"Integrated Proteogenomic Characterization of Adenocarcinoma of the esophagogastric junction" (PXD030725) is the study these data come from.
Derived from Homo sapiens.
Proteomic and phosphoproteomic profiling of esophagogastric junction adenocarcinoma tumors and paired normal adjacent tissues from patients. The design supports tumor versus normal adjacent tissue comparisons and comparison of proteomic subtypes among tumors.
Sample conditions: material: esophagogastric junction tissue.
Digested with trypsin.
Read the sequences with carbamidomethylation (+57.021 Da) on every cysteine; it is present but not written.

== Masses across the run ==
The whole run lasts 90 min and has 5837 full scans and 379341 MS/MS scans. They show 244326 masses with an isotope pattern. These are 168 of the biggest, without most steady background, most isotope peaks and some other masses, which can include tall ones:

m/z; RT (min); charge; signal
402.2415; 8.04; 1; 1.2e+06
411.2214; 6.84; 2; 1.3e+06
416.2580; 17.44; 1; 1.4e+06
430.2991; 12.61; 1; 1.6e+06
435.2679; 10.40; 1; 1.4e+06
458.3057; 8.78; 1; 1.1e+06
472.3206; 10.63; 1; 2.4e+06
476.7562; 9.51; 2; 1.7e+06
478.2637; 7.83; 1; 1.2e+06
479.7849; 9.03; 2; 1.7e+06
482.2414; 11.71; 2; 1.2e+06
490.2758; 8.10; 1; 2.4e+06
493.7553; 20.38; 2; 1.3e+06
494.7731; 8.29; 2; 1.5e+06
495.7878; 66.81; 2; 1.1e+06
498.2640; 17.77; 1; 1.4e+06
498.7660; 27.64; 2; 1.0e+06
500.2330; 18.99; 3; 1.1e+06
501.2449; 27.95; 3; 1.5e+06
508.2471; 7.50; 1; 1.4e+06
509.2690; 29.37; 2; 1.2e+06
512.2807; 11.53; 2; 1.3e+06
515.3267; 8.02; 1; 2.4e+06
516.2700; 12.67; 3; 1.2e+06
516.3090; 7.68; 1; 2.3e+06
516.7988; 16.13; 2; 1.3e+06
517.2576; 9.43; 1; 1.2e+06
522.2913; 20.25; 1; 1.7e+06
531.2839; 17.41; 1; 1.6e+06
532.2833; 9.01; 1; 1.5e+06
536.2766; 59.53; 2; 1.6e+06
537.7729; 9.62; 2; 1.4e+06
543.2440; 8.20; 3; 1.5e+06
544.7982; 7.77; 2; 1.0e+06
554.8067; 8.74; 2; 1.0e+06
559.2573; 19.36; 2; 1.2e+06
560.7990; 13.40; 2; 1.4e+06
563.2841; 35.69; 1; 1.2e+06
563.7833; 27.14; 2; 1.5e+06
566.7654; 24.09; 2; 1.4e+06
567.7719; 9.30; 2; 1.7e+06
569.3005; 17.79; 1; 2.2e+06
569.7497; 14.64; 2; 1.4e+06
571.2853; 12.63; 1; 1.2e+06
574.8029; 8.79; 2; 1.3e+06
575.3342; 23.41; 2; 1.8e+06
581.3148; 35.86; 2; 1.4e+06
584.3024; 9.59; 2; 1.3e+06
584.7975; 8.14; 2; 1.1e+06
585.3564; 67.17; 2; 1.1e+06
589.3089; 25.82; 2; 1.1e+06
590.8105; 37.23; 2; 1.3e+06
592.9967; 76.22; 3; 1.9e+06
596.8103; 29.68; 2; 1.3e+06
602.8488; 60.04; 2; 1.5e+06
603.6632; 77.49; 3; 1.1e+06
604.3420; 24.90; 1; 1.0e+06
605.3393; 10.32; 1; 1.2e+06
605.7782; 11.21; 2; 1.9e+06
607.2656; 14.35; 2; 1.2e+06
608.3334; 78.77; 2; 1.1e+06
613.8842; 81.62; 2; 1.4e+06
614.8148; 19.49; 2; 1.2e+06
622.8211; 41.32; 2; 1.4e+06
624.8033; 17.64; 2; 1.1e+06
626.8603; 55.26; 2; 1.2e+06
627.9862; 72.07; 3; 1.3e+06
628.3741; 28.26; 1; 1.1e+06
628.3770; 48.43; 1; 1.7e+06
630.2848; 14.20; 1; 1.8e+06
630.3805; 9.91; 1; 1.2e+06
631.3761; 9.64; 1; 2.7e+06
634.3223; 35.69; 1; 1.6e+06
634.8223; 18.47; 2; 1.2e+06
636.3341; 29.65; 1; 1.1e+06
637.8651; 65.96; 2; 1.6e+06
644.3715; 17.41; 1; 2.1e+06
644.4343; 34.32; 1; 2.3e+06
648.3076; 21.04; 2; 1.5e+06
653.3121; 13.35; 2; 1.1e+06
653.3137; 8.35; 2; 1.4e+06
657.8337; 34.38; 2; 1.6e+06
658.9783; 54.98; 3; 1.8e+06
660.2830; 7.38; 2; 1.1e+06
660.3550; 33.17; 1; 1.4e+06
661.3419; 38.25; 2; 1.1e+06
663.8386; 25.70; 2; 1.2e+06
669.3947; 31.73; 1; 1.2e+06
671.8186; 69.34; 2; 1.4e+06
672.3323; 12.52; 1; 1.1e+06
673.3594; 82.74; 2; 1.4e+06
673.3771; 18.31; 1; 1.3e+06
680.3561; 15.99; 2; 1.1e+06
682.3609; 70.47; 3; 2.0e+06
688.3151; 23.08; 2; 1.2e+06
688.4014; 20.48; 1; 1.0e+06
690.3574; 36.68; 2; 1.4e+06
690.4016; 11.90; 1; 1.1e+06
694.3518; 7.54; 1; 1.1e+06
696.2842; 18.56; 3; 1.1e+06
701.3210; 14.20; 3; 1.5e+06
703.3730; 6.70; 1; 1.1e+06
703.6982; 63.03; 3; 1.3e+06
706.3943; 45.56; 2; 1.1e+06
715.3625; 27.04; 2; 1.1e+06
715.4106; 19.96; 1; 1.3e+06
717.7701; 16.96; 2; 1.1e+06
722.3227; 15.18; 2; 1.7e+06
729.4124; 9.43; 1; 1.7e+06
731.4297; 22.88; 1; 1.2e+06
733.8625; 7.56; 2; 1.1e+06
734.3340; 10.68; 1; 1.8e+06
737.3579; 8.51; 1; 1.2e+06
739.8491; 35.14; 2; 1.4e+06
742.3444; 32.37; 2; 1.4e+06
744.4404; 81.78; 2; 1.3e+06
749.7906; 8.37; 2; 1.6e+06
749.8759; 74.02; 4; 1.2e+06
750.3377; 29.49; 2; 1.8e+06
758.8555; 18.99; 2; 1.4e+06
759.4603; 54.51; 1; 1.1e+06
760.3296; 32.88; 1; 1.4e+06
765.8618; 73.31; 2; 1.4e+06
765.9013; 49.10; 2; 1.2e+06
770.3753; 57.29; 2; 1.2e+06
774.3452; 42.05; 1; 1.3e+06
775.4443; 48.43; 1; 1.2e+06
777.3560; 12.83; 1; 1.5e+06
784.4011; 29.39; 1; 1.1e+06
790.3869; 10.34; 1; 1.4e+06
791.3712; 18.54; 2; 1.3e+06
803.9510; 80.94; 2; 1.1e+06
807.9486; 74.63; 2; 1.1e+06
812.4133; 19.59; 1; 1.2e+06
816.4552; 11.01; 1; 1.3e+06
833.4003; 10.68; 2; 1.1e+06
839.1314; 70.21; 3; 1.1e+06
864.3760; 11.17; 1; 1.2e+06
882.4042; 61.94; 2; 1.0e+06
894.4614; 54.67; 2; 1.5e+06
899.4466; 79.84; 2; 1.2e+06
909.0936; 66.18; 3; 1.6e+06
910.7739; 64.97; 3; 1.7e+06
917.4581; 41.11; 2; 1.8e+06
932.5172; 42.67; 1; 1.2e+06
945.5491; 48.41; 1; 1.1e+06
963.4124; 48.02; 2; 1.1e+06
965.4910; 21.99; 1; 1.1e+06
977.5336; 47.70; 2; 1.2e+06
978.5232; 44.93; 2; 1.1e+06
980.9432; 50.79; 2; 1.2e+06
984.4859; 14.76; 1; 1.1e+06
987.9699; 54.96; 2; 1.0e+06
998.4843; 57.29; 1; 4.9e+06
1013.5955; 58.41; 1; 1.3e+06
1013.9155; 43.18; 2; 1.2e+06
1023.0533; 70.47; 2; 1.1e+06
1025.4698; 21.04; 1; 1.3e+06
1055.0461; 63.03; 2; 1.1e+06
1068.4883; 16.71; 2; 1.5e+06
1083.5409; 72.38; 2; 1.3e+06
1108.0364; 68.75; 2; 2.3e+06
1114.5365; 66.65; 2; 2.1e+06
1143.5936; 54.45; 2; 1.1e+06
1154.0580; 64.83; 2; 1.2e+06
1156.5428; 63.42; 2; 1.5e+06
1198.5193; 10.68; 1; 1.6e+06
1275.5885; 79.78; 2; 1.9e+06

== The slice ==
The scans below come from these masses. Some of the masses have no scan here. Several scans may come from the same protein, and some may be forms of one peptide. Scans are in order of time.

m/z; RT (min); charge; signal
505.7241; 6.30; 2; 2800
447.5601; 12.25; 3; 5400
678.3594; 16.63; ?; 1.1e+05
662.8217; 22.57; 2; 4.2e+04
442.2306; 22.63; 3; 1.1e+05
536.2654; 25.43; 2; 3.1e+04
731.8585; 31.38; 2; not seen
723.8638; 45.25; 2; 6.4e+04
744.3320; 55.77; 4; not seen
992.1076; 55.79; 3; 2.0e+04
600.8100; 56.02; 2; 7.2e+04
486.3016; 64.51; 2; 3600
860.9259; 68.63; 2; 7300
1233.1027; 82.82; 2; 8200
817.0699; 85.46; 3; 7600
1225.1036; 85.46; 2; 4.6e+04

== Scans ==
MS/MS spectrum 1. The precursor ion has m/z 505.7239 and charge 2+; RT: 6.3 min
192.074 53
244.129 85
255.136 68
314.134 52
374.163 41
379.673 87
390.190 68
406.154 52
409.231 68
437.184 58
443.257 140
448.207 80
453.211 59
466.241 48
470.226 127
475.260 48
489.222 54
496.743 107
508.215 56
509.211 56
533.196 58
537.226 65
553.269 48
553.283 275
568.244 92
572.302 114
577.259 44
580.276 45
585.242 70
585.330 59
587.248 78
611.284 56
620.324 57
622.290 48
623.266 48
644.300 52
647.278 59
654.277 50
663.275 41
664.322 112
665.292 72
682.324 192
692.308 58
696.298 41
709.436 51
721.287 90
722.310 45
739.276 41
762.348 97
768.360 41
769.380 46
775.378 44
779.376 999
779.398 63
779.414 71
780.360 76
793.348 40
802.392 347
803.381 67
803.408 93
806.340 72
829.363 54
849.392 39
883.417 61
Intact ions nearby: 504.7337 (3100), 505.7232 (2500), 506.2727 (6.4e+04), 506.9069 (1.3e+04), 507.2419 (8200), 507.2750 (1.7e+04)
Proposed peptide: ACPESGHPR 0.99
Source protein: SID1 transmembrane family member 2 (SIDT2, Q8NBJ9)
Labelled peaks: y(7) = 779.376 | y(5) = 553.283 | y(6) = 682.324 | y(6)-H2O = 664.322 | y(7)-NH3 = 762.348 | y(6)-NH3 = 665.292 | y(7) 2+ = 390.190 | y(3) = 409.231 | internal PESGH = 508.215 | internal PES = 314.134 | b(7) = 739.276

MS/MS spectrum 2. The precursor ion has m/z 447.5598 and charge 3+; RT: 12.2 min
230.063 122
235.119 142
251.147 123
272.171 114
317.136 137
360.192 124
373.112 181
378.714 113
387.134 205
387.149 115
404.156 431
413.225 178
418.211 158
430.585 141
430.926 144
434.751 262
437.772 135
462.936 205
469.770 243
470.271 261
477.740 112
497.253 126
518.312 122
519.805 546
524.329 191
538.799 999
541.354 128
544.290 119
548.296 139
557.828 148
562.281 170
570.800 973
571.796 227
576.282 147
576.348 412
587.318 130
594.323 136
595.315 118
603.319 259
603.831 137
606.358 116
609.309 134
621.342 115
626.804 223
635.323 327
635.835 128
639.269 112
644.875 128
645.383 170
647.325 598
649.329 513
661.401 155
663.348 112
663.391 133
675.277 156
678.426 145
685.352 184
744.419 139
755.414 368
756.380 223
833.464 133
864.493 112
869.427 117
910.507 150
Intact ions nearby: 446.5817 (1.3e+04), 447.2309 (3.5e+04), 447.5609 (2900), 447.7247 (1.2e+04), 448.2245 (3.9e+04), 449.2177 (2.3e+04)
Proposed peptide: AESDIM[+15.9949]HLRPR 0.99
Source protein: Potassium-transporting ATPase alpha chain 1 (ATP4A, P20648)
Labelled peaks: y(9)-CH4SO 2+ = 538.799 | y(9) 2+ = 570.800 | y(10) 2+ = 635.323 | y(7) 2+ 13C = 470.271 | y(10)-CH4SO 2+ = 603.319 | y(7) 2+ = 469.770 | y(10)-NH3 2+ = 626.804 | y(4)-NH3 = 524.329 | y(6) 2+ = 413.225 | y(9)-NH3 2+ = 562.281 | y(5)-NH3 = 661.401 | y(5) = 678.426 | y(7)-CH4SO 2+ = 437.772 | y(4) = 541.354 | y(2) = 272.171

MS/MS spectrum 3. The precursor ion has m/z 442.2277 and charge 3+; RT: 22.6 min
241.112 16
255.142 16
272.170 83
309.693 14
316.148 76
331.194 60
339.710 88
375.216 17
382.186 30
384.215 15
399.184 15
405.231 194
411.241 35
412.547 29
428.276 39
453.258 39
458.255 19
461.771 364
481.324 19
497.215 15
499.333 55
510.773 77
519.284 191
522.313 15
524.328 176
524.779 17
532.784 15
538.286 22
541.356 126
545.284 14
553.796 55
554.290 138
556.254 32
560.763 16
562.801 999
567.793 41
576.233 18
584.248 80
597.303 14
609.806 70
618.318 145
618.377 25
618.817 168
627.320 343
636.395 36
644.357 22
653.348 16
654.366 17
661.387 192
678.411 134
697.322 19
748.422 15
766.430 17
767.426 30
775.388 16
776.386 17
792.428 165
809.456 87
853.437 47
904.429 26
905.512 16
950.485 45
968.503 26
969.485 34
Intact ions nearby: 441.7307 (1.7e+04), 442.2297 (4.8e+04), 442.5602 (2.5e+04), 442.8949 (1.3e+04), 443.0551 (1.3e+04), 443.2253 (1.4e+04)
Against scan 2, the neutral mass is about 16.00 Da lighter. Recurring here: that scan's y(2), y(4) and y(5). Shifted by that mass, divided by the ion's charge: scan 2's y(6) 2+ to 405.231, y(7) 2+ to 461.771, y(9) 2+ to 562.801, y(10) 2+ to 627.320.
Proposed peptide: AESDIMHLRPR 0.99
Source protein: Potassium-transporting ATPase alpha chain 1 (ATP4A, P20648)
Labelled peaks: y(9) 2+ = 562.801 | y(7) 2+ = 461.771 | y(10) 2+ = 627.320 | y(6) 2+ = 405.231 | y(5)-NH3 = 661.387 | y(8) 2+ = 519.284 | y(4)-NH3 = 524.328 | y(10)-H2O 2+ 13C = 618.817 | y(6)-NH3 = 792.428 | y(10)-H2O 2+ = 618.318 | y(9)-NH3 2+ = 554.290 | y(5) = 678.411 | y(4) = 541.356 | y(5) 2+ = 339.710 | y(6) = 809.456 | y(2) = 272.170 | y(8)-NH3 2+ = 510.773 | internal SDI = 316.148 | y(5)-NH3 2+ = 331.194 | y(9)-H2O 2+ = 553.796 | y(7)-NH3 2+ = 453.258 | y(3) = 428.276 | y(3)-NH3 = 411.241 | internal IMH = 382.186 | internal MHLR = 538.286 | y(2)-NH3 = 255.142 | y(7)-NH3 = 905.512 | internal DIMH = 497.215

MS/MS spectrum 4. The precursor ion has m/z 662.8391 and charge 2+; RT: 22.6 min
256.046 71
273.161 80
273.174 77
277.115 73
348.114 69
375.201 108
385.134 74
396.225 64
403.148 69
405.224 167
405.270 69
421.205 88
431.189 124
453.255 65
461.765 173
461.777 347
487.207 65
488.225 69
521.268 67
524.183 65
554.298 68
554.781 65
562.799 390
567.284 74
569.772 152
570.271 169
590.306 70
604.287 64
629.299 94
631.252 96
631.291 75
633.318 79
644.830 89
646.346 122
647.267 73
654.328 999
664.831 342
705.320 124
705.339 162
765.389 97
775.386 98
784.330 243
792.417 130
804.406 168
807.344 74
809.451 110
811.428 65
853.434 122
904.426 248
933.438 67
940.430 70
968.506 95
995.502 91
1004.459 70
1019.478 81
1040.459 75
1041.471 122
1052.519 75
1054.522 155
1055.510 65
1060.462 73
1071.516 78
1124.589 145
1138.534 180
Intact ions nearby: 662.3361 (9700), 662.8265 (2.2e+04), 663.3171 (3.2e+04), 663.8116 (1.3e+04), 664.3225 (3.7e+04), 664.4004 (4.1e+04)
Same neutral mass as scan 3, at another charge and at about the same time. The peaks in common include scan 3's y(6), y(6) 2+, y(7) 2+ and y(9) 2+.
Proposed peptide: AESDIMHLRPR 0.99
Source protein: Potassium-transporting ATPase alpha chain 1 (ATP4A, P20648)
Labelled peaks: prec-NH3 2+ = 654.328 | y(9) 2+ = 562.799 | y(7) 2+ = 461.777 | b(7) = 784.330 | y(6) 2+ = 405.224 | y(9) = 1124.589 | y(6)-NH3 = 792.417 | y(6) = 809.451 | b(4)-H2O = 385.134 | b(10)-NH3 2+ = 567.284 | b(6) = 647.267 | b(4) = 403.148 | y(9)-NH3 2+ = 554.298 | y(7)-NH3 2+ = 453.255

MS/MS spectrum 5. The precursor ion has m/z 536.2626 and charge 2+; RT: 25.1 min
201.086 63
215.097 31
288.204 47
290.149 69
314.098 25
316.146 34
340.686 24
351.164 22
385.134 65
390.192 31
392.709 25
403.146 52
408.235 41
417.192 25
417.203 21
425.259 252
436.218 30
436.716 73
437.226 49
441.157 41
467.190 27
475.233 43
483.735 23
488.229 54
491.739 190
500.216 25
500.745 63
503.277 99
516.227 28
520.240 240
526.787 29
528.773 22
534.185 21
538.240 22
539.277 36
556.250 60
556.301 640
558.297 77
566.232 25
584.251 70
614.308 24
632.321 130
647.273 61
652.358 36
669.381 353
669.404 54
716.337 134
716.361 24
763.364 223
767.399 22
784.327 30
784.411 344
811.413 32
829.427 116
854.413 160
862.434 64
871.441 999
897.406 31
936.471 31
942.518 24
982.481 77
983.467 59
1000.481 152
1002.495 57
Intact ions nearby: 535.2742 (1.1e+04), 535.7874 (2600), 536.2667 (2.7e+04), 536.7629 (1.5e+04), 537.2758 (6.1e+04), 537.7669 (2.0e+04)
Against scan 3, this peptide measures about 253.15 Da lighter. Moved by the same mass, divided by the ion's charge: that scan's y(4) to 288.204 (y(2) here), y(5) to 425.259 (y(3) here), y(6) to 556.301 (y(4) here), y(8) 2+ to 392.709 (y(6) 2+ here), y(9) 2+ to 436.218 (y(7) 2+ here).
Proposed peptide: AESDIMHLR 0.99
Source protein: Potassium-transporting ATPase alpha chain 1 (ATP4A, P20648)
Labelled peaks: y(7) = 871.441 | y(4) = 556.301 | y(5) = 669.381 | y(6) = 784.411 | y(3) = 425.259 | y(8)-H2O 2+ = 491.739 | y(7)-NH3 = 854.413 | y(8) = 1000.481 | y(8)-H2O = 982.481 | b(4)-H2O = 385.134 | y(8) 2+ = 500.745 | b(2) = 201.086 | b(6) = 647.273 | y(8)-NH3 = 983.467 | b(4) = 403.146 | y(2) = 288.204 | y(3)-NH3 = 408.235 | y(4)-NH3 = 539.277 | y(5)-NH3 = 652.358 | b(8) = 897.406 | y(7) 2+ = 436.218 | b(7) = 784.327 | b(5) = 516.227 | y(6) 2+ = 392.709

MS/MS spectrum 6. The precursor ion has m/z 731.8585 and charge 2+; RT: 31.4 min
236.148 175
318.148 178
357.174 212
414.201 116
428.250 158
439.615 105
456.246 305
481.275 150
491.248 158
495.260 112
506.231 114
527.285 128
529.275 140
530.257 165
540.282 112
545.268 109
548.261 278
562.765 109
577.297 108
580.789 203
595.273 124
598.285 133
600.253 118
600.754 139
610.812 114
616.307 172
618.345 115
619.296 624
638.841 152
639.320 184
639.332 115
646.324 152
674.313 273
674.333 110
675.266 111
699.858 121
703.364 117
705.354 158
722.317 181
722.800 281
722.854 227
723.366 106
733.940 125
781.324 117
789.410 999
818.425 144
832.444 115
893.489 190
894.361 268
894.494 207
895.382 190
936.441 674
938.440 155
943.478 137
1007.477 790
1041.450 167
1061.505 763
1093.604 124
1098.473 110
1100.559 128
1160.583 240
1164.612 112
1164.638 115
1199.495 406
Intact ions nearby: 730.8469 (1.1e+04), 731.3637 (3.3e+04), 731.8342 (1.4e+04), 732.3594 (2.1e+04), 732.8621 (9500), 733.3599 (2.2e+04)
Proposed peptide: ADIGVAM[+15.9949]GIAGSDAAK 0.99
Source protein: Potassium-transporting ATPase alpha chain 1 (ATP4A, P20648)
Labelled peaks: y(9) = 789.410 | y(11) = 1007.477 | y(10) = 936.441 | y(7) = 619.296 | b(5) = 456.246 | y(6) = 548.261 | b(7) = 674.313 | prec-H2O 2+ = 722.854 | b(4) = 357.174 | internal VAM[+15.9949] = 318.148 | y(6)-H2O = 530.257 | a(5) = 428.250 | y(5) = 491.248 | y(14) 2+ = 638.841 | a(7) = 646.324 | y(11)-CH4SO = 943.478 | b(6) = 527.285 | prec-CH4SO 2+ = 699.858 | y(12)-NH3 2+ = 545.268

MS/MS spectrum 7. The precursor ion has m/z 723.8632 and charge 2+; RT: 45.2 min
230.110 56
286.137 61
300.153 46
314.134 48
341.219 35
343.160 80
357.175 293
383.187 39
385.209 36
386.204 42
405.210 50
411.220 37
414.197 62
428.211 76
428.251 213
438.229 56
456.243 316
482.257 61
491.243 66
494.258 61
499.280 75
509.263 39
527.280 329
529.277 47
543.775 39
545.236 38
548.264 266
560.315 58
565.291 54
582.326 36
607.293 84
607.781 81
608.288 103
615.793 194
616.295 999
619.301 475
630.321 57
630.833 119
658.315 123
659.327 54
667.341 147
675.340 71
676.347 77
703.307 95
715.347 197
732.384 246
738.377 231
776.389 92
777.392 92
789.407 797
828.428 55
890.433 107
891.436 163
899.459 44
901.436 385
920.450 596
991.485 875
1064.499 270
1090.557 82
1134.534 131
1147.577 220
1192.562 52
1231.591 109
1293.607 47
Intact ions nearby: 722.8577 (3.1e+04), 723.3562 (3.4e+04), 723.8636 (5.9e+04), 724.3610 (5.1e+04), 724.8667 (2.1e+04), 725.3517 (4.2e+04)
Against scan 6, the neutral mass is about 15.99 Da lighter. Shared peaks include that scan's b(4), b(5), b(6), y(5), y(6), y(7) and y(9). Shifted by that mass, divided by the ion's charge: scan 6's b(7) to 658.315, y(10) to 920.450, y(11) to 991.485, y(14) 2+ to 630.833.
Proposed peptide: ADIGVAMGIAGSDAAK 0.99
Source protein: Potassium-transporting ATPase alpha chain 1 (ATP4A, P20648)
Labelled peaks: y(11) = 991.485 | y(9) = 789.407 | y(10) = 920.450 | y(7) = 619.301 | b(6) = 527.280 | b(5) = 456.243 | b(4) = 357.175 | y(6) = 548.264 | y(8) = 732.384 | y(13) = 1147.577 | a(5) = 428.251 | b(8) = 715.347 | b(7) = 658.315 | y(14) 2+ = 630.833 | y(12) = 1090.557 | y(5) = 491.243 | internal DIG = 286.137 | a(7) = 630.321 | b(5)-H2O = 438.229 | b(9) = 828.428 | y(13)-H2O 2+ = 565.291 | b(3) = 300.153 | b(10) = 899.459 | y(4)-H2O = 386.204 | b(6)-H2O = 509.263 | internal DIGV = 385.209 | internal IGVA = 341.219

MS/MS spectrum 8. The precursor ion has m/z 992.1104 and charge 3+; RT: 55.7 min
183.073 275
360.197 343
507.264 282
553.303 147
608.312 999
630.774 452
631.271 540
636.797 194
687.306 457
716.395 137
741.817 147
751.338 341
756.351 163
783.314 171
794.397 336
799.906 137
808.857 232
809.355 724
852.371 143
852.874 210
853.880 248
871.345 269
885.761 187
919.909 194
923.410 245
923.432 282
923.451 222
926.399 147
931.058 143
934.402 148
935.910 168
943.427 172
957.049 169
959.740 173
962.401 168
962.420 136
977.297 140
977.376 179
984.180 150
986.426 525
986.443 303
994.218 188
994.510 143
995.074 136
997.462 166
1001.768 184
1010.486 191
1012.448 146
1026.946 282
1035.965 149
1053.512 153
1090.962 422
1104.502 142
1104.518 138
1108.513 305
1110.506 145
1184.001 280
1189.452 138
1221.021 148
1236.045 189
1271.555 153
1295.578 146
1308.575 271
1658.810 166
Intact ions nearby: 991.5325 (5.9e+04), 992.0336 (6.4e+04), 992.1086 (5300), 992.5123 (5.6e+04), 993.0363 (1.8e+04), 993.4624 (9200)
Proposed peptide: AQWEDHHLQDLQDSYGQEWTFGQR 0.99
Source protein: Potassium-transporting ATPase alpha chain 1 (ATP4A, P20648)
Labelled peaks: y(5) = 608.312 | b(10) 2+ 13C = 631.271 | prec-NH3 3+ = 986.426 | b(11) 2+ = 687.306 | b(10) 2+ = 630.774 | b(18) 2+ = 1090.962 | y(3) = 360.197 | b(12) 2+ = 751.338 | y(6) = 794.397 | y(9) = 1108.513 | y(4) = 507.264 | y(7) = 923.432 | b(19) 2+ = 1184.001 | b(2)-NH3 = 183.073 | b(13) 2+ = 808.857 | b(14) 2+ 13C = 852.874 | y(17) 2+ = 1035.965 | b(14) 2+ = 852.371 | y(18) 2+ = 1104.502 | b(16) 2+ = 962.420

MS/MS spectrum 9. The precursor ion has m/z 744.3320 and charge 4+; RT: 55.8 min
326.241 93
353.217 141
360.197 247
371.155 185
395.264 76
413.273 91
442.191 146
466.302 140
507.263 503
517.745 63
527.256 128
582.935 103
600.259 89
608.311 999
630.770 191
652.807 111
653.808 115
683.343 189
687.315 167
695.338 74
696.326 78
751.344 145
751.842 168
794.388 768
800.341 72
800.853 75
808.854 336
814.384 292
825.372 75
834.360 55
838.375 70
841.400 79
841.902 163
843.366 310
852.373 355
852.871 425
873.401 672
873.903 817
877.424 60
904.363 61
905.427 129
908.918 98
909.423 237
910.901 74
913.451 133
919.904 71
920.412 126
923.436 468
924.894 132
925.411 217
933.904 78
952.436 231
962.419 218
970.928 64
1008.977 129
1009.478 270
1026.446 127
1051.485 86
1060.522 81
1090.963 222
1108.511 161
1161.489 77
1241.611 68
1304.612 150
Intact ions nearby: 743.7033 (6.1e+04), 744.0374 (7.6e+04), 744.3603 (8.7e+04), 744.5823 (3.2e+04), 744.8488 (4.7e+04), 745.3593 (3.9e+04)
The same neutral mass as scan 8, at another charge and at about the same time. Recurring here: scan 8's b(16) 2+, b(18) 2+, y(3), y(4), y(5), y(6), y(7) and y(9).
Proposed peptide: AQWEDHHLQDLQDSYGQEWTFGQR 0.99
Source protein: Potassium-transporting ATPase alpha chain 1 (ATP4A, P20648)
Labelled peaks: y(5) = 608.311 | y(6) = 794.388 | y(4) = 507.263 | y(7) = 923.436 | b(14) 2+ 13C = 852.871 | b(14) 2+ = 852.373 | b(13) 2+ = 808.854 | b(14)-H2O 2+ = 843.366 | y(3) = 360.197 | b(18) 2+ = 1090.963 | b(16) 2+ = 962.419 | b(10) 2+ = 630.770 | b(12) 2+ 13C = 751.842 | b(11) 2+ = 687.315 | y(9) = 1108.511 | b(12) 2+ = 751.344 | b(15)-H2O 2+ = 924.894 | y(7)-H2O = 905.427 | b(17) 2+ = 1026.446 | y(8) = 1051.485 | b(15) 2+ = 933.904 | b(13)-NH3 2+ = 800.341 | y(16)-NH3 2+ = 970.928 | y(8)-NH3 2+ = 517.745 | b(7) = 904.363

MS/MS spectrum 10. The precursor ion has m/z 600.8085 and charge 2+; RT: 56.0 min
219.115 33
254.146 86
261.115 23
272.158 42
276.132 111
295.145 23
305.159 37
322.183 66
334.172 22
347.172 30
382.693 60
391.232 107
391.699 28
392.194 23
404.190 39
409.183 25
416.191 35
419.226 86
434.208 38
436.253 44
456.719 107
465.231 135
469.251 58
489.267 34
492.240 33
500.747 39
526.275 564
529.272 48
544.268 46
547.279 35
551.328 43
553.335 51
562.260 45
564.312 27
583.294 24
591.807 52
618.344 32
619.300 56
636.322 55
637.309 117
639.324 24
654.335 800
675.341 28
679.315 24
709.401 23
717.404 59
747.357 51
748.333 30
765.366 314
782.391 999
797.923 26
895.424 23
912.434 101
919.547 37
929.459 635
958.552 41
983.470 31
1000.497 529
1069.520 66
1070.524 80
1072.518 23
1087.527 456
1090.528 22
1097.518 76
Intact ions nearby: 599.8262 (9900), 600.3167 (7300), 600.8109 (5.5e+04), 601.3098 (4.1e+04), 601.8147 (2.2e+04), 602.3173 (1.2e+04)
Proposed peptide: LSAFQQGFFR 0.99
Source protein: Potassium-transporting ATPase alpha chain 1 (ATP4A, P20648)
Labelled peaks: y(6) = 782.391 | y(5) = 654.335 | y(7) = 929.459 | y(4) = 526.275 | y(8) = 1000.497 | y(9) = 1087.527 | y(6)-NH3 = 765.366 | y(7) 2+ = 465.231 | y(5)-NH3 = 637.309 | internal FQ = 276.132 | a(4) = 391.232 | y(7)-NH3 2+ = 456.719 | y(7)-NH3 = 912.434 | b(4) = 419.226 | b(3)-H2O = 254.146 | y(9)-H2O 13C = 1070.524 | y(9)-H2O = 1069.520 | y(2) = 322.183 | y(3) = 469.251 | prec-H2O 2+ = 591.807 | b(5)-H2O = 529.272 | y(9) 2+ = 544.268 | b(3) = 272.158 | internal FQQ = 404.190 | y(8) 2+ = 500.747 | y(2)-NH3 = 305.159 | b(5) = 547.279 | y(8)-NH3 2+ = 492.240 | y(8)-NH3 = 983.470 | y(6) 2+ = 391.699 | b(6) = 675.341

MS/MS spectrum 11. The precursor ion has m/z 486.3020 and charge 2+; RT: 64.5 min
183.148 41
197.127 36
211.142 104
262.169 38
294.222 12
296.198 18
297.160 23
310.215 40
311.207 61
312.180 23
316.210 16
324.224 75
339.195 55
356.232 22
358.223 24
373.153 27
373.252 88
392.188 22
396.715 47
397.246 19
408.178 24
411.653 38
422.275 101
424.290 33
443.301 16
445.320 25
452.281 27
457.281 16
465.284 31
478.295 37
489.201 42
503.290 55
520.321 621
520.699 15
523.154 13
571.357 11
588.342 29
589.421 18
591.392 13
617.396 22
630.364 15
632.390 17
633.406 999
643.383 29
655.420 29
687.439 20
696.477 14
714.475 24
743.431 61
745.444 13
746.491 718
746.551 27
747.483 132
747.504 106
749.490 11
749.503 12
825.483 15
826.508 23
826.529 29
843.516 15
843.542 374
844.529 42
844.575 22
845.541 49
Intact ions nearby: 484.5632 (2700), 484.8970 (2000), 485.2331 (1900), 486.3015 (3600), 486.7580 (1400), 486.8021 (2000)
Proposed peptide: GAPLLFVVR 0.99
Source protein: SID1 transmembrane family member 2 (SIDT2, Q8NBJ9)
Labelled peaks: y(5) = 633.406 | y(6) = 746.491 | y(4) = 520.321 | y(7) = 843.542 | internal PL = 211.142 | y(7) 2+ = 422.275 | y(3) = 373.252 | y(4)-NH3 = 503.290 | internal PL-CO = 183.148 | a(5) = 424.290 | b(5) = 452.281 | y(3)-NH3 = 356.232

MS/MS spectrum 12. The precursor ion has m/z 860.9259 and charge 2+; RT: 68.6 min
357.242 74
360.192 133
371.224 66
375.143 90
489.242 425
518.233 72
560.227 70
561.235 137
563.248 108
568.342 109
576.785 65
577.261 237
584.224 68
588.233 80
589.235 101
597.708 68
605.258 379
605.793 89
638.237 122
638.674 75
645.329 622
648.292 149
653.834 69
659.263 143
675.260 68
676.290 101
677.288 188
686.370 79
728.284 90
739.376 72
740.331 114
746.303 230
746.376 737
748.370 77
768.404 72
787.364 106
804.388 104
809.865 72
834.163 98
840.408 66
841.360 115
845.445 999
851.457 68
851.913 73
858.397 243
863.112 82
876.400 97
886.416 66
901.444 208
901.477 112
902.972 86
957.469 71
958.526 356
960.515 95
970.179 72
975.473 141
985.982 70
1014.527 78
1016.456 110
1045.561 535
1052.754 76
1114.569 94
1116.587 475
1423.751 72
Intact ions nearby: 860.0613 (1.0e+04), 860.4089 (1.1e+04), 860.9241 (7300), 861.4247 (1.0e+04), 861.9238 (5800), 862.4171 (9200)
Proposed peptide: LDDNFASIVTGVEQGR 0.99
Source protein: Potassium-transporting ATPase alpha chain 1 (ATP4A, P20648)
Labelled peaks: y(8) = 845.445 | y(7) = 746.376 | y(6) = 645.329 | y(10) = 1045.561 | y(11) = 1116.587 | y(4) = 489.242 | b(5) = 605.258 | y(9) = 958.526 | b(8)-H2O = 858.397 | a(5) = 577.261 | b(7)-NH3 = 746.303 | a(6) = 648.292 | b(6)-NH3 = 659.263 | b(9) = 975.473 | y(3) = 360.192 | y(15) 2+ = 804.388 | b(6) = 676.290 | b(8) = 876.400 | b(5)-NH3 = 588.233 | prec-H2O 2+ = 851.913 | b(9)-H2O = 957.469

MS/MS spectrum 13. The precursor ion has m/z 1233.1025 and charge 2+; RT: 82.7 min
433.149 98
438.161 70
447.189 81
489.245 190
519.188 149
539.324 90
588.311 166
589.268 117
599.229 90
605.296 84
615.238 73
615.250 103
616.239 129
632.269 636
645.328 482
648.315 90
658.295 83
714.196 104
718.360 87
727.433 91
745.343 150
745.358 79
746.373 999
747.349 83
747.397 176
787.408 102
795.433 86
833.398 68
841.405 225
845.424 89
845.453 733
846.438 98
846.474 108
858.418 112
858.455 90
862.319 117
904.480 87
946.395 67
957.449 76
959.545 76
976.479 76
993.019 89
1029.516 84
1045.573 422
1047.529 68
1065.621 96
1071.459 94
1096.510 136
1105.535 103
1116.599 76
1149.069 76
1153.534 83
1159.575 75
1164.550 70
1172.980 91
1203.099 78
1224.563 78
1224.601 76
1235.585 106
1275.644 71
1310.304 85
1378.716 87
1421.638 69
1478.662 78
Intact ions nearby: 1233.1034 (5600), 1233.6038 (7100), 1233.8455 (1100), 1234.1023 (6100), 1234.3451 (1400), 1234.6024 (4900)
Against scan 12, the neutral mass is about 744.35 Da heavier. Recurring here: that scan's y(4), y(6), y(7), y(8), y(10) and y(11).
Proposed peptide: NAADM[+15.9949]ILLDDNFASIVTGVEQGR 0.99
Source protein: Potassium-transporting ATPase alpha chain 1 (ATP4A, P20648)
Labelled peaks: y(7) = 746.373 | y(8) = 845.453 | b(6) = 632.269 | y(6) = 645.328 | y(10) = 1045.573 | b(8)-NH3 = 841.405 | y(4) = 489.245 | y(5) = 588.311 | b(5) = 519.188 | y(20)-NH3 2+ = 1096.510 | b(6)-NH3 = 615.250 | b(10)-NH3 = 1071.459 | b(8) = 858.455 | internal ADM[+15.9949]I = 447.189 | b(7) = 745.358 | prec-NH3 2+ = 1224.601 | y(11) = 1116.599 | y(19) 2+ = 1047.529

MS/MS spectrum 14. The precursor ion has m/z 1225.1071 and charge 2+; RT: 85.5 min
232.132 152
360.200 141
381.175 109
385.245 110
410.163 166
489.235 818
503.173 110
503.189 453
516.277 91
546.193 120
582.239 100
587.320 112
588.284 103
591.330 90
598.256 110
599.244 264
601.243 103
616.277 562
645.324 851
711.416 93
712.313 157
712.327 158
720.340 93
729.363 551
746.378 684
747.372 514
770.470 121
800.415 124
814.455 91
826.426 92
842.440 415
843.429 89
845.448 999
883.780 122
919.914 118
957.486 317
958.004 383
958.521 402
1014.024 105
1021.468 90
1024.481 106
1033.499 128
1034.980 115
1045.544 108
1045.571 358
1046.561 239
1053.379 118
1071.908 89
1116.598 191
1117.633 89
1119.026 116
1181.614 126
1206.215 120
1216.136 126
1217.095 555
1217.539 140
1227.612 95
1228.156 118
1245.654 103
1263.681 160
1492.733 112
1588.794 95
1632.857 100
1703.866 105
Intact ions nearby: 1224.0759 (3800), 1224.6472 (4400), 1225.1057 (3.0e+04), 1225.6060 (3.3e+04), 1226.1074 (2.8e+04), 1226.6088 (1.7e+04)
Relative to scan 13, this peptide measures about 15.99 Da lighter. Recurring here: that scan's y(4), y(6), y(7), y(8), y(10) and y(11). Moved by the same mass: scan 13's b(5) to 503.189, b(6) to 616.277, b(7) to 729.363.
Proposed peptide: NAADMILLDDNFASIVTGVEQGR 0.99
Source protein: Potassium-transporting ATPase alpha chain 1 (ATP4A, P20648)
Labelled peaks: y(8) = 845.448 | y(6) = 645.324 | y(4) = 489.235 | y(7) = 746.378 | b(6) = 616.277 | b(7) = 729.363 | b(5) = 503.189 | b(8) = 842.440 | y(9) = 958.521 | y(10) = 1045.571 | b(9) = 957.486 | b(6)-NH3 = 599.244 | y(11) = 1116.598 | y(12) = 1263.681 | b(7)-NH3 = 712.327 | y(3) = 360.200 | y(14) = 1492.733 | b(6)-H2O = 598.256 | a(6) = 588.284 | y(12)-H2O = 1245.654

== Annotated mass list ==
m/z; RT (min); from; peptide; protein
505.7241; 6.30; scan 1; ACPESGHPR; SIDT2
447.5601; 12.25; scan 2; AESDIM[+15.9949]HLRPR; ATP4A
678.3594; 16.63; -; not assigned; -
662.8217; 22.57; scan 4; AESDIMHLRPR; ATP4A
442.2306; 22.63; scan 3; AESDIMHLRPR; ATP4A
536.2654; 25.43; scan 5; AESDIMHLR; ATP4A
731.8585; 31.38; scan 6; ADIGVAM[+15.9949]GIAGSDAAK; ATP4A
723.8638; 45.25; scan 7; ADIGVAMGIAGSDAAK; ATP4A
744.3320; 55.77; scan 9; AQWEDHHLQDLQDSYGQEWTFGQR; ATP4A
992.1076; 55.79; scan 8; AQWEDHHLQDLQDSYGQEWTFGQR; ATP4A
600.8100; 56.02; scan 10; LSAFQQGFFR; ATP4A
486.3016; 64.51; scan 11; GAPLLFVVR; SIDT2
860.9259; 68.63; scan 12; LDDNFASIVTGVEQGR; ATP4A
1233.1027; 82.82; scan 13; NAADM[+15.9949]ILLDDNFASIVTGVEQGR; ATP4A
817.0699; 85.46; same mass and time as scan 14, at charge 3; NAADMILLDDNFASIVTGVEQGR; ATP4A
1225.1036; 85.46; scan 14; NAADMILLDDNFASIVTGVEQGR; ATP4A

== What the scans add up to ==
- Scans 1 and 11: 2 peptides of SID1 transmembrane family member 2 (SIDT2, Q8NBJ9). These scans cover residues 77-85 and 334-342 of its 832 residues.
- Scans 2, 3, 4, 5, 6, 7, 8, 9, 10, 12, 13 and 14: 7 peptides of Potassium-transporting ATPase alpha chain 1 (ATP4A, P20648). These scans cover residues 739-777, 838-848, 899-922 and 953-962 of its 1035 residues.